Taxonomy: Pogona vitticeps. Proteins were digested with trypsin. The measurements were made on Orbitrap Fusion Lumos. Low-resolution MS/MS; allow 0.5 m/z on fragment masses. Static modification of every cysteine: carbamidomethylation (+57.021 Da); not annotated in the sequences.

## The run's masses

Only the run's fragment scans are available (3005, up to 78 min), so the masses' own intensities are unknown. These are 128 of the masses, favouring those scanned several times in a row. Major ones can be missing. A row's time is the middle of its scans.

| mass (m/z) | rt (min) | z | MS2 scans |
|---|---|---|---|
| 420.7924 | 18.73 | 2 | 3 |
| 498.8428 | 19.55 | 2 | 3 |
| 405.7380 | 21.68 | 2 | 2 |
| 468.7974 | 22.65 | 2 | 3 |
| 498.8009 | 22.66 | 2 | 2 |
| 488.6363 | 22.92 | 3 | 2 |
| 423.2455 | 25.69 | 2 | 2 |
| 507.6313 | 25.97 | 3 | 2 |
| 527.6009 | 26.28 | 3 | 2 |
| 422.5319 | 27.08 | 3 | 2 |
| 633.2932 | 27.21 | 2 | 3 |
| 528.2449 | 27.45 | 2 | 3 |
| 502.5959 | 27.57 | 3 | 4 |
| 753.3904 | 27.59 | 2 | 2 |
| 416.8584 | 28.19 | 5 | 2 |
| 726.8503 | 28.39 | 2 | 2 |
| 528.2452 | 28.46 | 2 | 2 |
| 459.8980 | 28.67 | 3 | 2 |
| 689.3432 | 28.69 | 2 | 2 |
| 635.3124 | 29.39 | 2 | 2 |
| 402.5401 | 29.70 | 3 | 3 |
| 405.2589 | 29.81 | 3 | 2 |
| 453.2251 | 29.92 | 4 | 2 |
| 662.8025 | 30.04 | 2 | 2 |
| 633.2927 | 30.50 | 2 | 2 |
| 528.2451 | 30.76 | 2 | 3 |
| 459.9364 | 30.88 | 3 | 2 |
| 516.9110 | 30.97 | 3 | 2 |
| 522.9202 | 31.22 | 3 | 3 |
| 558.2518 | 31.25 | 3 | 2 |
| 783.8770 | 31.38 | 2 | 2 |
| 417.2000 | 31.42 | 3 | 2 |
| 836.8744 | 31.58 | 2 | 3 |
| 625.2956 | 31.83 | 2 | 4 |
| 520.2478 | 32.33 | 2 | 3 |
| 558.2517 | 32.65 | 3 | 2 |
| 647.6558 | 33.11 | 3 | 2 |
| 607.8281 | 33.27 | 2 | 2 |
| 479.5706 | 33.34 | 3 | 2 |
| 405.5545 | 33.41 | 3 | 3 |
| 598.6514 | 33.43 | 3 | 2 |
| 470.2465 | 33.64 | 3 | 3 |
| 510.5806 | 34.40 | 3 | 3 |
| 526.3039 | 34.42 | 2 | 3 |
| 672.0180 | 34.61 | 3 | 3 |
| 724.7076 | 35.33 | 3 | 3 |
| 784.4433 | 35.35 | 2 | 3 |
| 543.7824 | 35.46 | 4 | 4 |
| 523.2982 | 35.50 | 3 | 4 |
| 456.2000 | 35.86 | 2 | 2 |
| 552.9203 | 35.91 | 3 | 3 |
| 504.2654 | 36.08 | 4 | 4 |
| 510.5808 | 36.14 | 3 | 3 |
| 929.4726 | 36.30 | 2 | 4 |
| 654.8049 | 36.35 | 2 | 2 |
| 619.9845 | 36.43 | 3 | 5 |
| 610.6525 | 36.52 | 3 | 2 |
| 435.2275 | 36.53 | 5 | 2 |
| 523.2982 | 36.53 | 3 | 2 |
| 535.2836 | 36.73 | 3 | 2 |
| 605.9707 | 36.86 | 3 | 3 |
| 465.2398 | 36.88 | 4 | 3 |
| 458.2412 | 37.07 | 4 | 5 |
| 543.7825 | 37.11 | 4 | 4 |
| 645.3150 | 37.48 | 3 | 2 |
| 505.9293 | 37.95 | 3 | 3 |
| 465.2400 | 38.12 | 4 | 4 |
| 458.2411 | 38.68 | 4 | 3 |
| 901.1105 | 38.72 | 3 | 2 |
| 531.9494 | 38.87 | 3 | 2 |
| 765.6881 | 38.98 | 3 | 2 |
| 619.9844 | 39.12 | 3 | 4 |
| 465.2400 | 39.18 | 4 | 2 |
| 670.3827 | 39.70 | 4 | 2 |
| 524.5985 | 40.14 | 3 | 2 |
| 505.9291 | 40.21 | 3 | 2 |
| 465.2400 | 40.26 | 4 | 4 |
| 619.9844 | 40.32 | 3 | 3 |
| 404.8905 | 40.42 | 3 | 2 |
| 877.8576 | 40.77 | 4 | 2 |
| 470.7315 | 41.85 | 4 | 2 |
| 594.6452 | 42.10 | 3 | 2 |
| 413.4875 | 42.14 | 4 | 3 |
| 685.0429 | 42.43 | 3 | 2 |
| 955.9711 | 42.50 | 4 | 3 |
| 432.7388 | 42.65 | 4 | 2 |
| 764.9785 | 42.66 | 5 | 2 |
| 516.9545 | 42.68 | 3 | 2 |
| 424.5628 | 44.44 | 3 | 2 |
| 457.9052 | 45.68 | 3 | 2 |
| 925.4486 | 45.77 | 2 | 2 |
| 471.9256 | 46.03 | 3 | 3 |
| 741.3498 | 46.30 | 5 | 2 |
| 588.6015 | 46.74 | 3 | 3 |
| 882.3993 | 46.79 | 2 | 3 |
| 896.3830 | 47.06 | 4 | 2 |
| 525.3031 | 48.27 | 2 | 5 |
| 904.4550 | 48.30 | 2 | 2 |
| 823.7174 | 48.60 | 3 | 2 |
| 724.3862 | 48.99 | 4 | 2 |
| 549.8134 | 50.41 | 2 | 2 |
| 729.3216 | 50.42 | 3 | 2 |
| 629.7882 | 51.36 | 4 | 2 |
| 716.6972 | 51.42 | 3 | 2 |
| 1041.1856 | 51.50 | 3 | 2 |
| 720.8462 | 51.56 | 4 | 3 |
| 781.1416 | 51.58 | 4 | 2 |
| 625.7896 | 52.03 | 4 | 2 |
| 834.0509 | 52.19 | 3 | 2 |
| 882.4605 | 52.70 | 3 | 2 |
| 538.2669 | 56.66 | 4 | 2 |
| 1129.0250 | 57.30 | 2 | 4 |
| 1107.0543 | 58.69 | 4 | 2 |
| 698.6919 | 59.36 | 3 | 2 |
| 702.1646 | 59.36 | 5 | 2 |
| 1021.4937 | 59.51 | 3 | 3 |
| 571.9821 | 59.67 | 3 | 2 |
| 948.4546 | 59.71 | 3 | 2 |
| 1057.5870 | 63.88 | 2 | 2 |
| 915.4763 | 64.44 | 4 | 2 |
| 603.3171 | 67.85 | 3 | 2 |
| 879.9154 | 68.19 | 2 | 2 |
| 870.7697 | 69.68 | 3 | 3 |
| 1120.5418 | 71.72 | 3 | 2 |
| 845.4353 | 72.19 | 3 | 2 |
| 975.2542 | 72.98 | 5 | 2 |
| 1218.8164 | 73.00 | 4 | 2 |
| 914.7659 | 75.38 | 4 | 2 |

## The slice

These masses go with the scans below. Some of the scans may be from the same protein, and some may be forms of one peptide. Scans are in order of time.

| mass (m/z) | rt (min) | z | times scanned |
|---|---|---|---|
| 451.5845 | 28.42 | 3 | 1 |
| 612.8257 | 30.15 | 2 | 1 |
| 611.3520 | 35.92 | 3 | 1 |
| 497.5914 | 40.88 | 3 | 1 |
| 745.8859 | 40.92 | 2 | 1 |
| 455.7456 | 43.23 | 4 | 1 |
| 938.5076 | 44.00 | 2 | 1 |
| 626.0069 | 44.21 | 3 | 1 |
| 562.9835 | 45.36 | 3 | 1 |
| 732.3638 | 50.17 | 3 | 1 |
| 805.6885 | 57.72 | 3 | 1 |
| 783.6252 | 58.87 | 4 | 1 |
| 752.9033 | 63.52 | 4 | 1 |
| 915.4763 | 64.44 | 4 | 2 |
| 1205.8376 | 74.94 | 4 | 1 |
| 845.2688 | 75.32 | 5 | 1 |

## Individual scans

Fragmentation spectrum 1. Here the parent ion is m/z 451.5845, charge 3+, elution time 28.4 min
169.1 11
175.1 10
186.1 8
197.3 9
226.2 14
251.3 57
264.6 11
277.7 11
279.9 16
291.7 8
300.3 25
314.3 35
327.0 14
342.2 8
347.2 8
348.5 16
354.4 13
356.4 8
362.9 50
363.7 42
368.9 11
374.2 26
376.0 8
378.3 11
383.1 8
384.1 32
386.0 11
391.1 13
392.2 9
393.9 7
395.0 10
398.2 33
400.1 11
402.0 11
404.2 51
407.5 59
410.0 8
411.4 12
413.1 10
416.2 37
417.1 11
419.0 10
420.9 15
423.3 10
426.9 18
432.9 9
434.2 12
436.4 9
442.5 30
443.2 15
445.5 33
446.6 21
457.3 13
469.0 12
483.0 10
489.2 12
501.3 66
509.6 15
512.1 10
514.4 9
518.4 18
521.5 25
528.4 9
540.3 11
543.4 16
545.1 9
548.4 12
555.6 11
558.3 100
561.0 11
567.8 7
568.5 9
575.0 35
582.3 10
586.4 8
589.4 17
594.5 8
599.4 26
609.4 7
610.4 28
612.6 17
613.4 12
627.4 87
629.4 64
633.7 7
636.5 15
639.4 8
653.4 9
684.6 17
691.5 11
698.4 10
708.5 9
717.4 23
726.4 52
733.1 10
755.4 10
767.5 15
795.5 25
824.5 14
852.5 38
Identified fragments:
175.1	y1
347.2	y3
404.2	y4
501.3	y5
251.3	y5^2
558.3	y6
629.4	y7
726.4	y8
186.1	b2
342.2	b3
457.3	b4
627.4	b6
362.9	b7^2
795.5	b8
398.2	b8^2
852.5	b9
426.9	b9^2
393.9	b13^3
540.3	y6-18
169.1	b2-17
609.4	b6-18
314.3	a3 or b6^2
445.5	precursor-18^3
Rank 1: KGRDVAPAGPGATR 0.98
Protein: Pre-B-cell leukemia transcription factor-interacting protein 1 (PBXIP1, A0A6J0U484)

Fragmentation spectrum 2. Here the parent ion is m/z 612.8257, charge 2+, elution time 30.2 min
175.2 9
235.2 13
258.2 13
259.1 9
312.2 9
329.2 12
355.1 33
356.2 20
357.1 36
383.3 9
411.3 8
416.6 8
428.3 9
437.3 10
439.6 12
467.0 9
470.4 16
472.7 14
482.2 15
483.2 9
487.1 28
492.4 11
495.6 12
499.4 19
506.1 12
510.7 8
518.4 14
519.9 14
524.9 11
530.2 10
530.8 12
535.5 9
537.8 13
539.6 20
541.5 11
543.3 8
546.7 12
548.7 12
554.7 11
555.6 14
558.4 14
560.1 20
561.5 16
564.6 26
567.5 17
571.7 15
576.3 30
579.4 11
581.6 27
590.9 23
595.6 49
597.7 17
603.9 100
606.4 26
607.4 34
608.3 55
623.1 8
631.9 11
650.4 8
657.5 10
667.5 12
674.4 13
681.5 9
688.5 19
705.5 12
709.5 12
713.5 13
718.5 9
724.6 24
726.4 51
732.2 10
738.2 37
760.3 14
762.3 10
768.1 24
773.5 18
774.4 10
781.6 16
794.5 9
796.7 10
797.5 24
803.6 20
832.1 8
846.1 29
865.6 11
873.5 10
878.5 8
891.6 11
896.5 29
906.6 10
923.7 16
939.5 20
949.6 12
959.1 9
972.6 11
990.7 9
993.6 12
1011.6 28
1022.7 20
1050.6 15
Relative to scan 1, the neutral mass is about 128.09 Da lighter. The peaks in common include scan 1's y1, y6 and y8. Shifted by that mass: scan 1's b6 to 499.4 (b5 here).
Identified fragments:
175.2	y1
558.4	y6
726.4	y8
797.5	y9
896.5	y10
1011.6	y11
428.3	b4
499.4	b5
878.5	b10
949.6	b11
1050.6	b12
258.2	y2-18
993.6	y11-18
312.2	b3-17
482.2	b5-17
650.4	b7-17
329.2	b3 or y3-18
603.9	precursor-18^2
Rank 1: GRDVAPAGPGATR 0.99
Protein: Pre-B-cell leukemia transcription factor-interacting protein 1 (PBXIP1, A0A6J0U484)

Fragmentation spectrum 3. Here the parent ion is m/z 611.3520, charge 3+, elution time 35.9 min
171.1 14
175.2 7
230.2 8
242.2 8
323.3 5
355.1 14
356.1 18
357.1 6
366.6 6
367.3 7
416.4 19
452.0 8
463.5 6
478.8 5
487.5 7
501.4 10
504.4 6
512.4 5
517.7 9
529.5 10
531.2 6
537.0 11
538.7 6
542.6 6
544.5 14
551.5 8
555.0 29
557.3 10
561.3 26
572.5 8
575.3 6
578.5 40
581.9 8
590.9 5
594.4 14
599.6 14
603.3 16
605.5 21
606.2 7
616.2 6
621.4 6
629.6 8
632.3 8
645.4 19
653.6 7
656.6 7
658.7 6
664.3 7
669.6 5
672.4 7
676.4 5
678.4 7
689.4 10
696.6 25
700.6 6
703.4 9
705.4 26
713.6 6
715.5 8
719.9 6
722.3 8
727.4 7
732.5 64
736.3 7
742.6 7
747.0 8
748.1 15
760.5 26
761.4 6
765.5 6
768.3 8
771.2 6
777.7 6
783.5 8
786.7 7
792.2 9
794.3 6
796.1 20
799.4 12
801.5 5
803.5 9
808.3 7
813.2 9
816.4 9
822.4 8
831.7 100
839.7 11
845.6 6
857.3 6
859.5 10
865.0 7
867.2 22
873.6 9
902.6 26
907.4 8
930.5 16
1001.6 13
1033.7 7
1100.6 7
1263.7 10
Identified fragments:
645.4	y6
760.5	y7
831.7	y8
416.4	y8^2
902.6	y9
452.0	y9^2
487.5	b4
930.5	b8
1001.6	b9
501.4	b9^2
537.0	b10^2
594.4	b11^2
605.5	precursor-18^3
761.4	y7 M+1
Rank 1: LYPLISRSAADVRVSGK 0.90
Protein: VPS9 domain-containing protein 1 isoform X1 (VPS9D1, A0ABM5EUC9)

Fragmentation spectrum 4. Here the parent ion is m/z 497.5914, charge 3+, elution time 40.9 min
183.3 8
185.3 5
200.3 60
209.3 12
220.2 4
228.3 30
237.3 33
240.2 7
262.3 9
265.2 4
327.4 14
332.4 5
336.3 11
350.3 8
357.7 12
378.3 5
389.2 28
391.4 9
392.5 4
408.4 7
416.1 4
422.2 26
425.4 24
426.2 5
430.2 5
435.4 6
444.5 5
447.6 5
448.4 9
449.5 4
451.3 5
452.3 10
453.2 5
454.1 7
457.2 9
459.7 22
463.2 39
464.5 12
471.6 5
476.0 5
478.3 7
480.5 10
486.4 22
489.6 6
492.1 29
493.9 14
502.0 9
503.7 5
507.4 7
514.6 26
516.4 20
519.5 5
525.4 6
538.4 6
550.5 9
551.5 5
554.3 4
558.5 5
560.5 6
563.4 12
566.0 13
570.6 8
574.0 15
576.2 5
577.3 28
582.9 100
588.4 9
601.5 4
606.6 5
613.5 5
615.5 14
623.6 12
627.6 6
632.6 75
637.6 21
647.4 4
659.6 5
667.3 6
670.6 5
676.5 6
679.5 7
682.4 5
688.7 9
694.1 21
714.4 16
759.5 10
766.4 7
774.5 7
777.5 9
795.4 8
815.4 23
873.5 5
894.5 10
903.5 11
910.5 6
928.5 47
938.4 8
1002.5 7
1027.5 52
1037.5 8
Identified fragments:
262.3	y2
391.4	y3
577.3	y5
714.4	y6
357.7	y6^2
815.4	y7
408.4	y7^2
928.5	y8
1027.5	y9
514.6	y9^2
582.9	y10^2
632.6	y11^2
228.3	b2
327.4	b3
563.4	b5
676.5	b6
777.5	b7
486.4	b9^2
615.5	b11^2
679.5	b12^2
574.0	y10-18^2
759.5	b7-18
200.3	a2
389.2	b7^2 or y10^3
Rank 1: NLVHVITHGEEKD 0.99
Protein: Myosin regulatory light chain 2, ventricular/cardiac muscle isoform (MYL2, A0A6J0UGP0)

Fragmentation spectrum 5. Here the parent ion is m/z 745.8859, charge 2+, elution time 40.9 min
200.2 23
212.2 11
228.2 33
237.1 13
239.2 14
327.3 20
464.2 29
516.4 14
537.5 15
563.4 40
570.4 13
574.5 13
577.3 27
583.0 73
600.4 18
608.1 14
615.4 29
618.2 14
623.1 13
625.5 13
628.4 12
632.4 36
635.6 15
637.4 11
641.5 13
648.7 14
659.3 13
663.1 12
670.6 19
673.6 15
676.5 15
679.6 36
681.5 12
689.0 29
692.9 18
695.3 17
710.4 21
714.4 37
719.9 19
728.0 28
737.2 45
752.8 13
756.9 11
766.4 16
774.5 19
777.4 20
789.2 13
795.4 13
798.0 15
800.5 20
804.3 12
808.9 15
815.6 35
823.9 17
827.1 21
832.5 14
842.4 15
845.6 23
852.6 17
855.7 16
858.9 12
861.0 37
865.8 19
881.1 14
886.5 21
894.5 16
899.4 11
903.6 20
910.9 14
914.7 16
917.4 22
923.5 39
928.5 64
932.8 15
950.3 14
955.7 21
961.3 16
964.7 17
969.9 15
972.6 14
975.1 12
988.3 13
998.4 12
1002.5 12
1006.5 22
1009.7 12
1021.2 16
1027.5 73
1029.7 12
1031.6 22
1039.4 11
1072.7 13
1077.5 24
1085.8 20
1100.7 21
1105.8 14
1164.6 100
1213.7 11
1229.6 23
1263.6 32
The same neutral mass as scan 4, at another charge and at about the same time. The peaks in common include scan 4's b12^2, y5, y6, y7, y8, y9, y10^2 and y11^2.
Identified fragments:
577.3	y5
714.4	y6
815.6	y7
928.5	y8
1027.5	y9
1164.6	y10
583.0	y10^2
1263.6	y11
632.4	y11^2
689.0	y12^2
228.2	b2
327.3	b3
464.2	b4
563.4	b5
676.5	b6
777.4	b7
1100.7	b10
1229.6	b11
679.6	b12^2
200.2	a2
737.2	precursor-18^2
Rank 1: NLVHVITHGEEKD 0.99
Protein: Myosin regulatory light chain 2, ventricular/cardiac muscle isoform (MYL2, A0A6J0UGP0)

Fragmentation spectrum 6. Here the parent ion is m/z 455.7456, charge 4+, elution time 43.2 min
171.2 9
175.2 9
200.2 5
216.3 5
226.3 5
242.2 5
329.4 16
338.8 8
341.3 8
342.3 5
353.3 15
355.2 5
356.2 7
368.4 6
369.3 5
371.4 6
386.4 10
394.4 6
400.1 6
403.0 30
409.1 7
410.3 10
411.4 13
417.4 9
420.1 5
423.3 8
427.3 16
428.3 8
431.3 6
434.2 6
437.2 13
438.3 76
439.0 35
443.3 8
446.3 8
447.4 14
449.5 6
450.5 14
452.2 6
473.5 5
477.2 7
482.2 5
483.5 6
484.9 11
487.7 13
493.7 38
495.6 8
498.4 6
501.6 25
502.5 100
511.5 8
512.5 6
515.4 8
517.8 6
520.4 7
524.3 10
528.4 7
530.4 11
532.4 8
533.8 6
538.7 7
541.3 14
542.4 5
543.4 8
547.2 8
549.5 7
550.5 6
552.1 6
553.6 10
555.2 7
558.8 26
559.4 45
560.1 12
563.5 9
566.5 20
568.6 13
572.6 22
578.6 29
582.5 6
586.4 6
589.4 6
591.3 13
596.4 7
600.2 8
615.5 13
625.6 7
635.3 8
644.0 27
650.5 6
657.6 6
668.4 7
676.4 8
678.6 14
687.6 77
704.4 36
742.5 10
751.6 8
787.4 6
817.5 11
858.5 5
Identified fragments:
175.2	y1
403.0	y7^2
438.3	y8^2
502.5	y9^2
615.5	y11^2
644.0	y12^2
687.6	y13^2
751.6	y14^2
447.4	b5
591.3	b7
704.4	b8
817.5	b9
558.8	y10^2 or b12^2
Rank 1: SGSSKSGLLQAVSRESAR 0.99
Protein: Thymopoietin isoform X1 (TMPO, A0A6J0ULL0)

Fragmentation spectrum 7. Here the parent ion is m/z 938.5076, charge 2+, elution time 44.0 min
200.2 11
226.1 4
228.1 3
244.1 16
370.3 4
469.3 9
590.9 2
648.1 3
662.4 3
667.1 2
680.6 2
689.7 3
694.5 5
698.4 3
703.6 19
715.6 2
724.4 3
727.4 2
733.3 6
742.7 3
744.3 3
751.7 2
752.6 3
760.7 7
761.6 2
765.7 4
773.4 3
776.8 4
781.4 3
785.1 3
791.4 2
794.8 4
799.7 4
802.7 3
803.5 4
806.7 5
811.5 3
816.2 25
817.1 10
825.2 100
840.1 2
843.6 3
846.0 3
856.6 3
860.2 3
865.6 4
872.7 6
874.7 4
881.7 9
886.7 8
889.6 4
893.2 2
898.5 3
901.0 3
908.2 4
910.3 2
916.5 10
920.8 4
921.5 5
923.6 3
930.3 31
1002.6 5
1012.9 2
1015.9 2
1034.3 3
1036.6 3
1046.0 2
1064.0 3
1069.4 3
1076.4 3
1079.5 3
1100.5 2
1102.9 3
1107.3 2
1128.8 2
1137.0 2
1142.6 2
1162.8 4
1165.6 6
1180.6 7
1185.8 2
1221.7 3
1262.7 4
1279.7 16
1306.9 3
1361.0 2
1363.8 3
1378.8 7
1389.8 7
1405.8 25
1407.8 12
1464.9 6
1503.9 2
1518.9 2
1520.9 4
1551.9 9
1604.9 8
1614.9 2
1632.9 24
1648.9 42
Identified fragments:
244.1	y2
889.6	y7
1002.6	y8
1165.6	y9
1279.7	y10
1407.8	y11
1464.9	y12
1551.9	y13
1648.9	y14
825.2	y14^2
881.7	y15^2
228.1	b2
1306.9	b11
1632.9	b14
1262.7	y10-17
816.2	y14-18^2
694.5	b7-17
1614.9	b14-18
200.2	a2
1604.9	a14
469.3	b5 or y4
Rank 1: NLPSGKNYLRYTPQPK 0.99
Protein: Peroxiredoxin-6 (PRDX6, A0A6J0U2T5)

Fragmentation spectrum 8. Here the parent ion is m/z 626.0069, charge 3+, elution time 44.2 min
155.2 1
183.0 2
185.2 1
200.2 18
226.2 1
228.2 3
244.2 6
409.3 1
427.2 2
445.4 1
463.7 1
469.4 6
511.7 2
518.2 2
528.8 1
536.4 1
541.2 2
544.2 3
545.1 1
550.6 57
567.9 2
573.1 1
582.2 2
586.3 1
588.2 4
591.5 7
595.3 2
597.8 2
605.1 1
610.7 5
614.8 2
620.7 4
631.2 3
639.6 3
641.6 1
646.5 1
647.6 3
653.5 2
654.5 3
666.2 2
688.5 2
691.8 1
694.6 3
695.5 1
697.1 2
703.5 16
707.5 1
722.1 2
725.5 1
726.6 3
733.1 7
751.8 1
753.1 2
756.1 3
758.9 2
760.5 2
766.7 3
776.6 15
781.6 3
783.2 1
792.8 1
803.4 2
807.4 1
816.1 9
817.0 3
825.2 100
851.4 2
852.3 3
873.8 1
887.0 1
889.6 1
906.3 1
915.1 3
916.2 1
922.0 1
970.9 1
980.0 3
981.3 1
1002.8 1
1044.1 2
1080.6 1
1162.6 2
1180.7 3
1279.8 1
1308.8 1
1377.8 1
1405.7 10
Same neutral mass as scan 7, in a different charge state and at about the same time. Recurring here: scan 7's b2, y2 and y14^2.
Identified fragments:
244.2	y2
733.1	y12^2
776.6	y13^2
825.2	y14^2
550.6	y14^3
588.2	y15^3
228.2	b2
753.1	b13^2
816.1	y14-18^2
200.2	a2
Rank 1: NLPSGKNYLRYTPQPK 0.99
Protein: Peroxiredoxin-6 (PRDX6, A0A6J0U2T5)

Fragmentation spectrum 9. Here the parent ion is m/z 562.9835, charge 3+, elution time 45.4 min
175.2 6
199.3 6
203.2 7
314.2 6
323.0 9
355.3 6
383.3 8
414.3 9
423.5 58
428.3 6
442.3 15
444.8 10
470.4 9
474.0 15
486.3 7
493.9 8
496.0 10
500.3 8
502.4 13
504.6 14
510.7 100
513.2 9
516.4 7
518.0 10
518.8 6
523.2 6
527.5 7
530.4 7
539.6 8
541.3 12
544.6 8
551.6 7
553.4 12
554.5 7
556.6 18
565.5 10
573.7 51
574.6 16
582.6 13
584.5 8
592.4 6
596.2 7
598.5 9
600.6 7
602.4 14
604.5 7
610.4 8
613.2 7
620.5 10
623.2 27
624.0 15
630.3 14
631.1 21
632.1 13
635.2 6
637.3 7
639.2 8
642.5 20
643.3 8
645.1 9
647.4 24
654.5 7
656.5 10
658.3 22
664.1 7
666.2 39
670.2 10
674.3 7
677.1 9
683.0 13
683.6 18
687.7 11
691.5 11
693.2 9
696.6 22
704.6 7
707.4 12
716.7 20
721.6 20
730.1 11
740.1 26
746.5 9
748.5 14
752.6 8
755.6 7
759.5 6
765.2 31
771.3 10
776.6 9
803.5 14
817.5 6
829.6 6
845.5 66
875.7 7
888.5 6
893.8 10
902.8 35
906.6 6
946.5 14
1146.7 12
Identified fragments:
175.2	y1
604.5	y5
691.5	y6
748.5	y7
845.5	y8
423.5	y8^2
946.5	y9
474.0	y9^2
530.4	y10^2
1146.7	y11
573.7	y11^2
630.3	y12^2
666.2	y13^2
716.7	y14^2
765.2	y15^2
510.7	y15^3
539.6	y16^3
428.3	b5
541.3	b6
470.4	b10^2
693.2	b15^2
500.3	y4-17
523.2	b6-18
610.4	b7-18
Rank 1: ASPTAISLTPGSSTLKR 0.99
Protein: Striated muscle preferentially expressed protein kinase isoform X1 (SPEG, A0A6J0TNS4)

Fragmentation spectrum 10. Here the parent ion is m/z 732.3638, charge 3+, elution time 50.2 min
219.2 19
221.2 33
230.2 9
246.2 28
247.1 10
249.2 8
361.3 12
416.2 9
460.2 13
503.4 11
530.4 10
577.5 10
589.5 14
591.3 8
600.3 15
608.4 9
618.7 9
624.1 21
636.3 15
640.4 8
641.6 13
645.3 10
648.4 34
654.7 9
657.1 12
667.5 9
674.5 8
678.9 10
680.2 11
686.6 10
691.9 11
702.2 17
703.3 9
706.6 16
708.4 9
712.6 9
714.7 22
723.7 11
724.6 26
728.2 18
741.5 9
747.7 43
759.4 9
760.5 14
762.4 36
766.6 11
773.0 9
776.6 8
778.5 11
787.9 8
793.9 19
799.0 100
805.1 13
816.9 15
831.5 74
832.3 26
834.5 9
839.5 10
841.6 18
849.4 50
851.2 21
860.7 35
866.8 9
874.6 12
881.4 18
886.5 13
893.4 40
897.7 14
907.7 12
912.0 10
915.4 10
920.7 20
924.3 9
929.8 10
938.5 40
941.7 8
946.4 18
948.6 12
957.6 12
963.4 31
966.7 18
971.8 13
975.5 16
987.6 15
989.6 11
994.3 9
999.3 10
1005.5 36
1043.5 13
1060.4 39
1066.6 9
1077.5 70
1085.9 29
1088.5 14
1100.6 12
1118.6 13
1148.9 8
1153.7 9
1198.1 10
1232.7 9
Identified fragments:
246.2	y2
361.3	y3
460.2	y4
591.3	y5
648.4	y6
762.4	y7
849.4	y8
963.4	y9
1077.5	y10
860.7	y16^2
589.5	b5
834.5	b7
948.6	b8
1005.5	b9
503.4	b9^2
1118.6	b10
1232.7	b11
946.4	y9-17
987.6	b9-18
1100.6	b10-18
975.5	b18^2 or y18^2
Rank 1: FVTKINMNGINNSNGMVDAR 0.99
Protein: Ubiquitin-conjugating enzyme E2 variant 2 isoform X1 (UBE2V2, A0A6J0THV6)

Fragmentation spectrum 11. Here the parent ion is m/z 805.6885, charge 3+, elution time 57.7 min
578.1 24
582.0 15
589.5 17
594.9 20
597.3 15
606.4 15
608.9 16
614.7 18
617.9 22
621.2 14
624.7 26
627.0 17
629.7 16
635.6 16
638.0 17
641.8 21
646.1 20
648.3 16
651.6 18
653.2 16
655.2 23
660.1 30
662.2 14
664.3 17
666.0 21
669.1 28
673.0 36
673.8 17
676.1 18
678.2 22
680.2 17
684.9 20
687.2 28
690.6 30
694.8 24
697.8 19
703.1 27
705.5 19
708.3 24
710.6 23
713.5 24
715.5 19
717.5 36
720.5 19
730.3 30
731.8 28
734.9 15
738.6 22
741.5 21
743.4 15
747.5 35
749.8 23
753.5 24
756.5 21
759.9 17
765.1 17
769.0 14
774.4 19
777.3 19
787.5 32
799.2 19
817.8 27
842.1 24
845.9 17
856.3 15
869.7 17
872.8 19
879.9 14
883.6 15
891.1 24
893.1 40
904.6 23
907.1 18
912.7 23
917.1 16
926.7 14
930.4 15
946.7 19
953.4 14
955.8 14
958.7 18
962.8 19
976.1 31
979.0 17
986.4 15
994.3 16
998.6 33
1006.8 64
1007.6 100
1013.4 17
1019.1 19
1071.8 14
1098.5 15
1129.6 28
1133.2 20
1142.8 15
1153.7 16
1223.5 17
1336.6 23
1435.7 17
Identified fragments:
1223.5	y9
1336.6	y10
669.1	y10^2
1435.7	y11
893.1	y14^2
958.7	y15^2
1006.8	y16^2
1071.8	y17^2
907.1	b16^2
660.1	y5 or y10-18^2
Rank 1: SADEPMTTFVLCNECGNRWK 0.90
Protein: Transcription elongation factor (TCEA3, A0ABM5ERP4)

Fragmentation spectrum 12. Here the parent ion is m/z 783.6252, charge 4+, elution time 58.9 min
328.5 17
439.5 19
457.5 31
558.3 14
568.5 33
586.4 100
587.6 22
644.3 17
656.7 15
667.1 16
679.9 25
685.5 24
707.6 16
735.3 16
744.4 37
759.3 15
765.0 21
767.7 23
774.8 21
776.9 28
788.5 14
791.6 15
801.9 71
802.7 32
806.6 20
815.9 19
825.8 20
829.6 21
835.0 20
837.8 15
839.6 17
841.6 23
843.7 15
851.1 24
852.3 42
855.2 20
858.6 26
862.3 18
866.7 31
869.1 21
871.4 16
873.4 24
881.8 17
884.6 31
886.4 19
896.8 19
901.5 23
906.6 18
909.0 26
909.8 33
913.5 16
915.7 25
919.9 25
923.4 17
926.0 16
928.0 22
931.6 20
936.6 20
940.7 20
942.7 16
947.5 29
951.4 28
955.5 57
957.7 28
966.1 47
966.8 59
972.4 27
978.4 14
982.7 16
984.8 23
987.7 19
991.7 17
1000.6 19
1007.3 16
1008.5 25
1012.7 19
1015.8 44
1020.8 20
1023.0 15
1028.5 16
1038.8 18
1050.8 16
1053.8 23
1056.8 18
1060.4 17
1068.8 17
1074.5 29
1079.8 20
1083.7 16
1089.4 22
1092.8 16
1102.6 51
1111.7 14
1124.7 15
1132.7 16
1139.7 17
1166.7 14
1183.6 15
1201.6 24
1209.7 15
Identified fragments:
801.9	y14^2
909.0	y16^2
966.1	y17^2
1015.8	y18^2
1089.4	y19^2
1124.7	y20^2
884.6	b8
955.5	b9
1102.6	b10
1201.6	b11
966.8	b18^2
744.4	y13^2 or y20-18^3
1183.6	b11-18 or y10-17
Rank 1: VNNRAAEEAFVNDVDEASPGTEWERVAR 0.90
Protein: Clathrin light chain (CLTA, A0A6J0TEV2)

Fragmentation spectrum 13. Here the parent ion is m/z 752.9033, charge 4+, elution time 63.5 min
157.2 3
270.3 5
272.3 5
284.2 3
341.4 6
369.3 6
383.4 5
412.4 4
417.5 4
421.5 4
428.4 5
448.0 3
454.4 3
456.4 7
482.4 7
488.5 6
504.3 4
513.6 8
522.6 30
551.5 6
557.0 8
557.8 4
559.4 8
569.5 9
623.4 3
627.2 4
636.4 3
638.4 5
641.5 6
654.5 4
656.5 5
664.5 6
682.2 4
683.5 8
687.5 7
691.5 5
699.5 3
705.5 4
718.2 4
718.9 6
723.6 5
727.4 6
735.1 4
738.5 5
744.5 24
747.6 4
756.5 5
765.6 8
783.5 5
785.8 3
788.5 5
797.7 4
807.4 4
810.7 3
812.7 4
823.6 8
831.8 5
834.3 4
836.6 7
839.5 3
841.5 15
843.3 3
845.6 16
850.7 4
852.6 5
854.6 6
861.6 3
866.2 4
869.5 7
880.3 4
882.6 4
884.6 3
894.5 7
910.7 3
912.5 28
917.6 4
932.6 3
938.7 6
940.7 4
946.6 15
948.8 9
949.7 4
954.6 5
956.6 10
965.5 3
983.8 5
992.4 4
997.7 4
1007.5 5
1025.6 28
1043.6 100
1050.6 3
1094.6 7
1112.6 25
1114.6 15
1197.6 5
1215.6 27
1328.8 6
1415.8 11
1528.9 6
Identified fragments:
417.5	y3
488.5	y4
559.4	y5
687.5	y6
744.5	y7
845.6	y8
946.6	y9
1043.6	y10
522.6	y10^2
1114.6	y11
1215.6	y12
1328.8	y13
1415.8	y14
1528.9	y15
272.3	b3
369.3	b4
683.5	b7
841.5	b9
912.5	b10
1025.6	b11
1112.6	b12
691.5	b15^2
797.7	b17^2
727.4	y7-17
1197.6	y12-18
823.6	b9-18
1094.6	b12-18
Rank 1: GVDPSKVASALSPDGVLSITAPTTGQAALER 0.99
Protein: Heat shock protein beta-6 (HSPB6, A0A6J0VBQ9)

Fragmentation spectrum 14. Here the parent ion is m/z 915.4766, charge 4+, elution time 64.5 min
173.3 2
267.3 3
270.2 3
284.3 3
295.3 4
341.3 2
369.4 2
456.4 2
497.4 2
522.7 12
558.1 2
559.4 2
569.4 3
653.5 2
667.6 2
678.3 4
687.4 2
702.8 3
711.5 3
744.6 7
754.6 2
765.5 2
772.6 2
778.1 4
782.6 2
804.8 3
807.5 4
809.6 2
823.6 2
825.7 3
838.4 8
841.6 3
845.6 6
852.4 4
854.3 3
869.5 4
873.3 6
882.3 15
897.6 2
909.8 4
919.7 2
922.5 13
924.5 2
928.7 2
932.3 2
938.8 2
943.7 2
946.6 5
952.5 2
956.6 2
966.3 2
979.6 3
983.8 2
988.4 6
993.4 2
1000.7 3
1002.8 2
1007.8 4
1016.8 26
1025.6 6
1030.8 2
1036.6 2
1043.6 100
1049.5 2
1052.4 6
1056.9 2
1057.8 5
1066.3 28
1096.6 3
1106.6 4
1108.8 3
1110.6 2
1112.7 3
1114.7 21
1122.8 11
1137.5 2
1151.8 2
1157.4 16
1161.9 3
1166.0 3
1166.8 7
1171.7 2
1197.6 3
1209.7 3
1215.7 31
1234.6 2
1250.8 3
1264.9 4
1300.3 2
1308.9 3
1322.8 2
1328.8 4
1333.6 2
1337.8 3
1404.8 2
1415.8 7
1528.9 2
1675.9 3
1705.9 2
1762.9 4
Against scan 13, this peptide measures about 650.29 Da heavier. Recurring here: that scan's y9, y10, y10^2, y11, y12, y13, y14 and y15. Shifted by that mass, divided by the ion's charge: that scan's b3 to 922.5 (b8 here), b7 to 1333.6 (b12 here), b11 to 1675.9 (b16 here), b12 to 1762.9 (b17 here), b15^2 to 1016.8 (b20^2 here).
Identified fragments:
559.4	y5
687.4	y6
744.6	y7
845.6	y8
946.6	y9
1043.6	y10
522.7	y10^2
1114.7	y11
1215.7	y12
1328.8	y13
1415.8	y14
1528.9	y15
295.3	b2
807.5	b7
922.5	b8
1106.6	b10
1234.6	b11
1333.6	b12
1404.8	b13
1675.9	b16
1762.9	b17
882.3	b17^2
1016.8	b20^2
1066.3	b21^2
1122.8	b22^2
1308.9	b26^2
1025.6	y10-18
1096.6	y11-18
1197.6	y12-18
1157.4	b23-18^2
267.3	a2
Rank 1: YMMPKGVDPSKVASALSPDGVLSITAPTTGQAALER 0.99
Protein: Heat shock protein beta-6 (HSPB6, A0A6J0VBQ9)

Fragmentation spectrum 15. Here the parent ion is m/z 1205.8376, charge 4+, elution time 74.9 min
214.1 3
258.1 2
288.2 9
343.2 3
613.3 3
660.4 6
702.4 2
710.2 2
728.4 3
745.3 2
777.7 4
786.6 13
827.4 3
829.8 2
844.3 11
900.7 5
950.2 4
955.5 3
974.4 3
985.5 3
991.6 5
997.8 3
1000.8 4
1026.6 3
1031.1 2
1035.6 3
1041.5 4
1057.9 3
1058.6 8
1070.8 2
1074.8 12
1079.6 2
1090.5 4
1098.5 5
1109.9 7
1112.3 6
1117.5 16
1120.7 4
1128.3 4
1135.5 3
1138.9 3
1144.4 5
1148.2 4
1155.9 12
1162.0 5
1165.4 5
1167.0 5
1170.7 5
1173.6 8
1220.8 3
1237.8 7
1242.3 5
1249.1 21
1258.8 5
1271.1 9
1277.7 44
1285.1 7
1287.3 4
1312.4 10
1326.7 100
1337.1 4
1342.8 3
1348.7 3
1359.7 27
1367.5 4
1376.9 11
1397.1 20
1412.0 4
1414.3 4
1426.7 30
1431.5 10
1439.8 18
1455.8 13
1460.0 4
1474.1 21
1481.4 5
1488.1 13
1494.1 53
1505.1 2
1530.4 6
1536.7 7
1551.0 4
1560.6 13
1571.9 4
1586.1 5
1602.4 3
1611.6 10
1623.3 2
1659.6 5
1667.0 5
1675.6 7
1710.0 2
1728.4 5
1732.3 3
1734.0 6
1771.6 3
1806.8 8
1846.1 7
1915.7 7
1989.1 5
Identified fragments: nothing assigned
Rank 1: no reliable match

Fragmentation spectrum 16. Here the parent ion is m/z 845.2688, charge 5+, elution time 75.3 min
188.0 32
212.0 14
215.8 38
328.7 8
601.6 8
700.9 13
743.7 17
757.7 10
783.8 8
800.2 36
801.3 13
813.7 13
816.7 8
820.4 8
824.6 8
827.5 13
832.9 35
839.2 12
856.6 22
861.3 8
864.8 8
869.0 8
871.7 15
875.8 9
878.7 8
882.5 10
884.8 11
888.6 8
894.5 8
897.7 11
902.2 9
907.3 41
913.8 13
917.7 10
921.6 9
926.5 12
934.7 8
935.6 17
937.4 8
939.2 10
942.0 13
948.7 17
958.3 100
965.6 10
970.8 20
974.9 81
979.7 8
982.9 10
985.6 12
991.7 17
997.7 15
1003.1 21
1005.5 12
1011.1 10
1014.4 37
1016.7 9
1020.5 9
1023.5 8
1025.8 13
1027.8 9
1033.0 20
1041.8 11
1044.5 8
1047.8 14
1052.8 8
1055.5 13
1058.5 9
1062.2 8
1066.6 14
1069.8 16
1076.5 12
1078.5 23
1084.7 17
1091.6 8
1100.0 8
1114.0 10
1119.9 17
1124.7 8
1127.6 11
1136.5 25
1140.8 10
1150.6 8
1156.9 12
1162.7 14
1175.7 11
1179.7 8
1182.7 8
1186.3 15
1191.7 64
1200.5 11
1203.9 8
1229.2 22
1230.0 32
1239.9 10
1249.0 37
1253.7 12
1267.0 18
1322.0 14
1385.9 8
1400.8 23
Identified fragments: nothing assigned
Rank 1: unassigned

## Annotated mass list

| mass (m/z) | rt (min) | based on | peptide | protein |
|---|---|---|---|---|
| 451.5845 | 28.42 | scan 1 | KGRDVAPAGPGATR | PBXIP1 |
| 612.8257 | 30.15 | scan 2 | GRDVAPAGPGATR | PBXIP1 |
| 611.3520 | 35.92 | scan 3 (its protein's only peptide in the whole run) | LYPLISRSAADVRVSGK | VPS9D1 (rests on one peptide) |
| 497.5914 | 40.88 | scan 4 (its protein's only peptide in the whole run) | NLVHVITHGEEKD | MYL2 (rests on one peptide) |
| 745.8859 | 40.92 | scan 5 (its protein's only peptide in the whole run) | NLVHVITHGEEKD | MYL2 (rests on one peptide) |
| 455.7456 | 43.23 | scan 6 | SGSSKSGLLQAVSRESAR | TMPO |
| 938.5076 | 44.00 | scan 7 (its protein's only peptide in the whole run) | NLPSGKNYLRYTPQPK | PRDX6 (rests on one peptide) |
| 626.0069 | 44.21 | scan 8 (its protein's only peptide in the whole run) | NLPSGKNYLRYTPQPK | PRDX6 (rests on one peptide) |
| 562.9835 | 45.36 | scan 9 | ASPTAISLTPGSSTLKR | SPEG |
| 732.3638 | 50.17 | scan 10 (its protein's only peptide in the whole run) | FVTKINMNGINNSNGMVDAR | UBE2V2 (rests on one peptide) |
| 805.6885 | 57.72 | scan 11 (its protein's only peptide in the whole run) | SADEPMTTFVLCNECGNRWK | TCEA3 (rests on one peptide) |
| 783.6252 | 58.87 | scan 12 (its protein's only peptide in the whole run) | VNNRAAEEAFVNDVDEASPGTEWERVAR | CLTA (rests on one peptide) |
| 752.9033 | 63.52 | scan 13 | GVDPSKVASALSPDGVLSITAPTTGQAALER | HSPB6 |
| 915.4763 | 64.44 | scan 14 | YMMPKGVDPSKVASALSPDGVLSITAPTTGQAALER | HSPB6 |
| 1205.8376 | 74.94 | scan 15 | unassigned | - |
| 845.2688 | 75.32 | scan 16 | unassigned | - |

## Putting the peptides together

- Scans 1 and 2: 2 peptides of Pre-B-cell leukemia transcription factor-interacting protein 1 (PBXIP1, A0A6J0U484). These scans cover residues 149-162 of its 654 residues.
- Scans 13 and 14: 2 peptides of Heat shock protein beta-6 (HSPB6, A0A6J0VBQ9). These scans cover residues 121-156 of its 171 residues.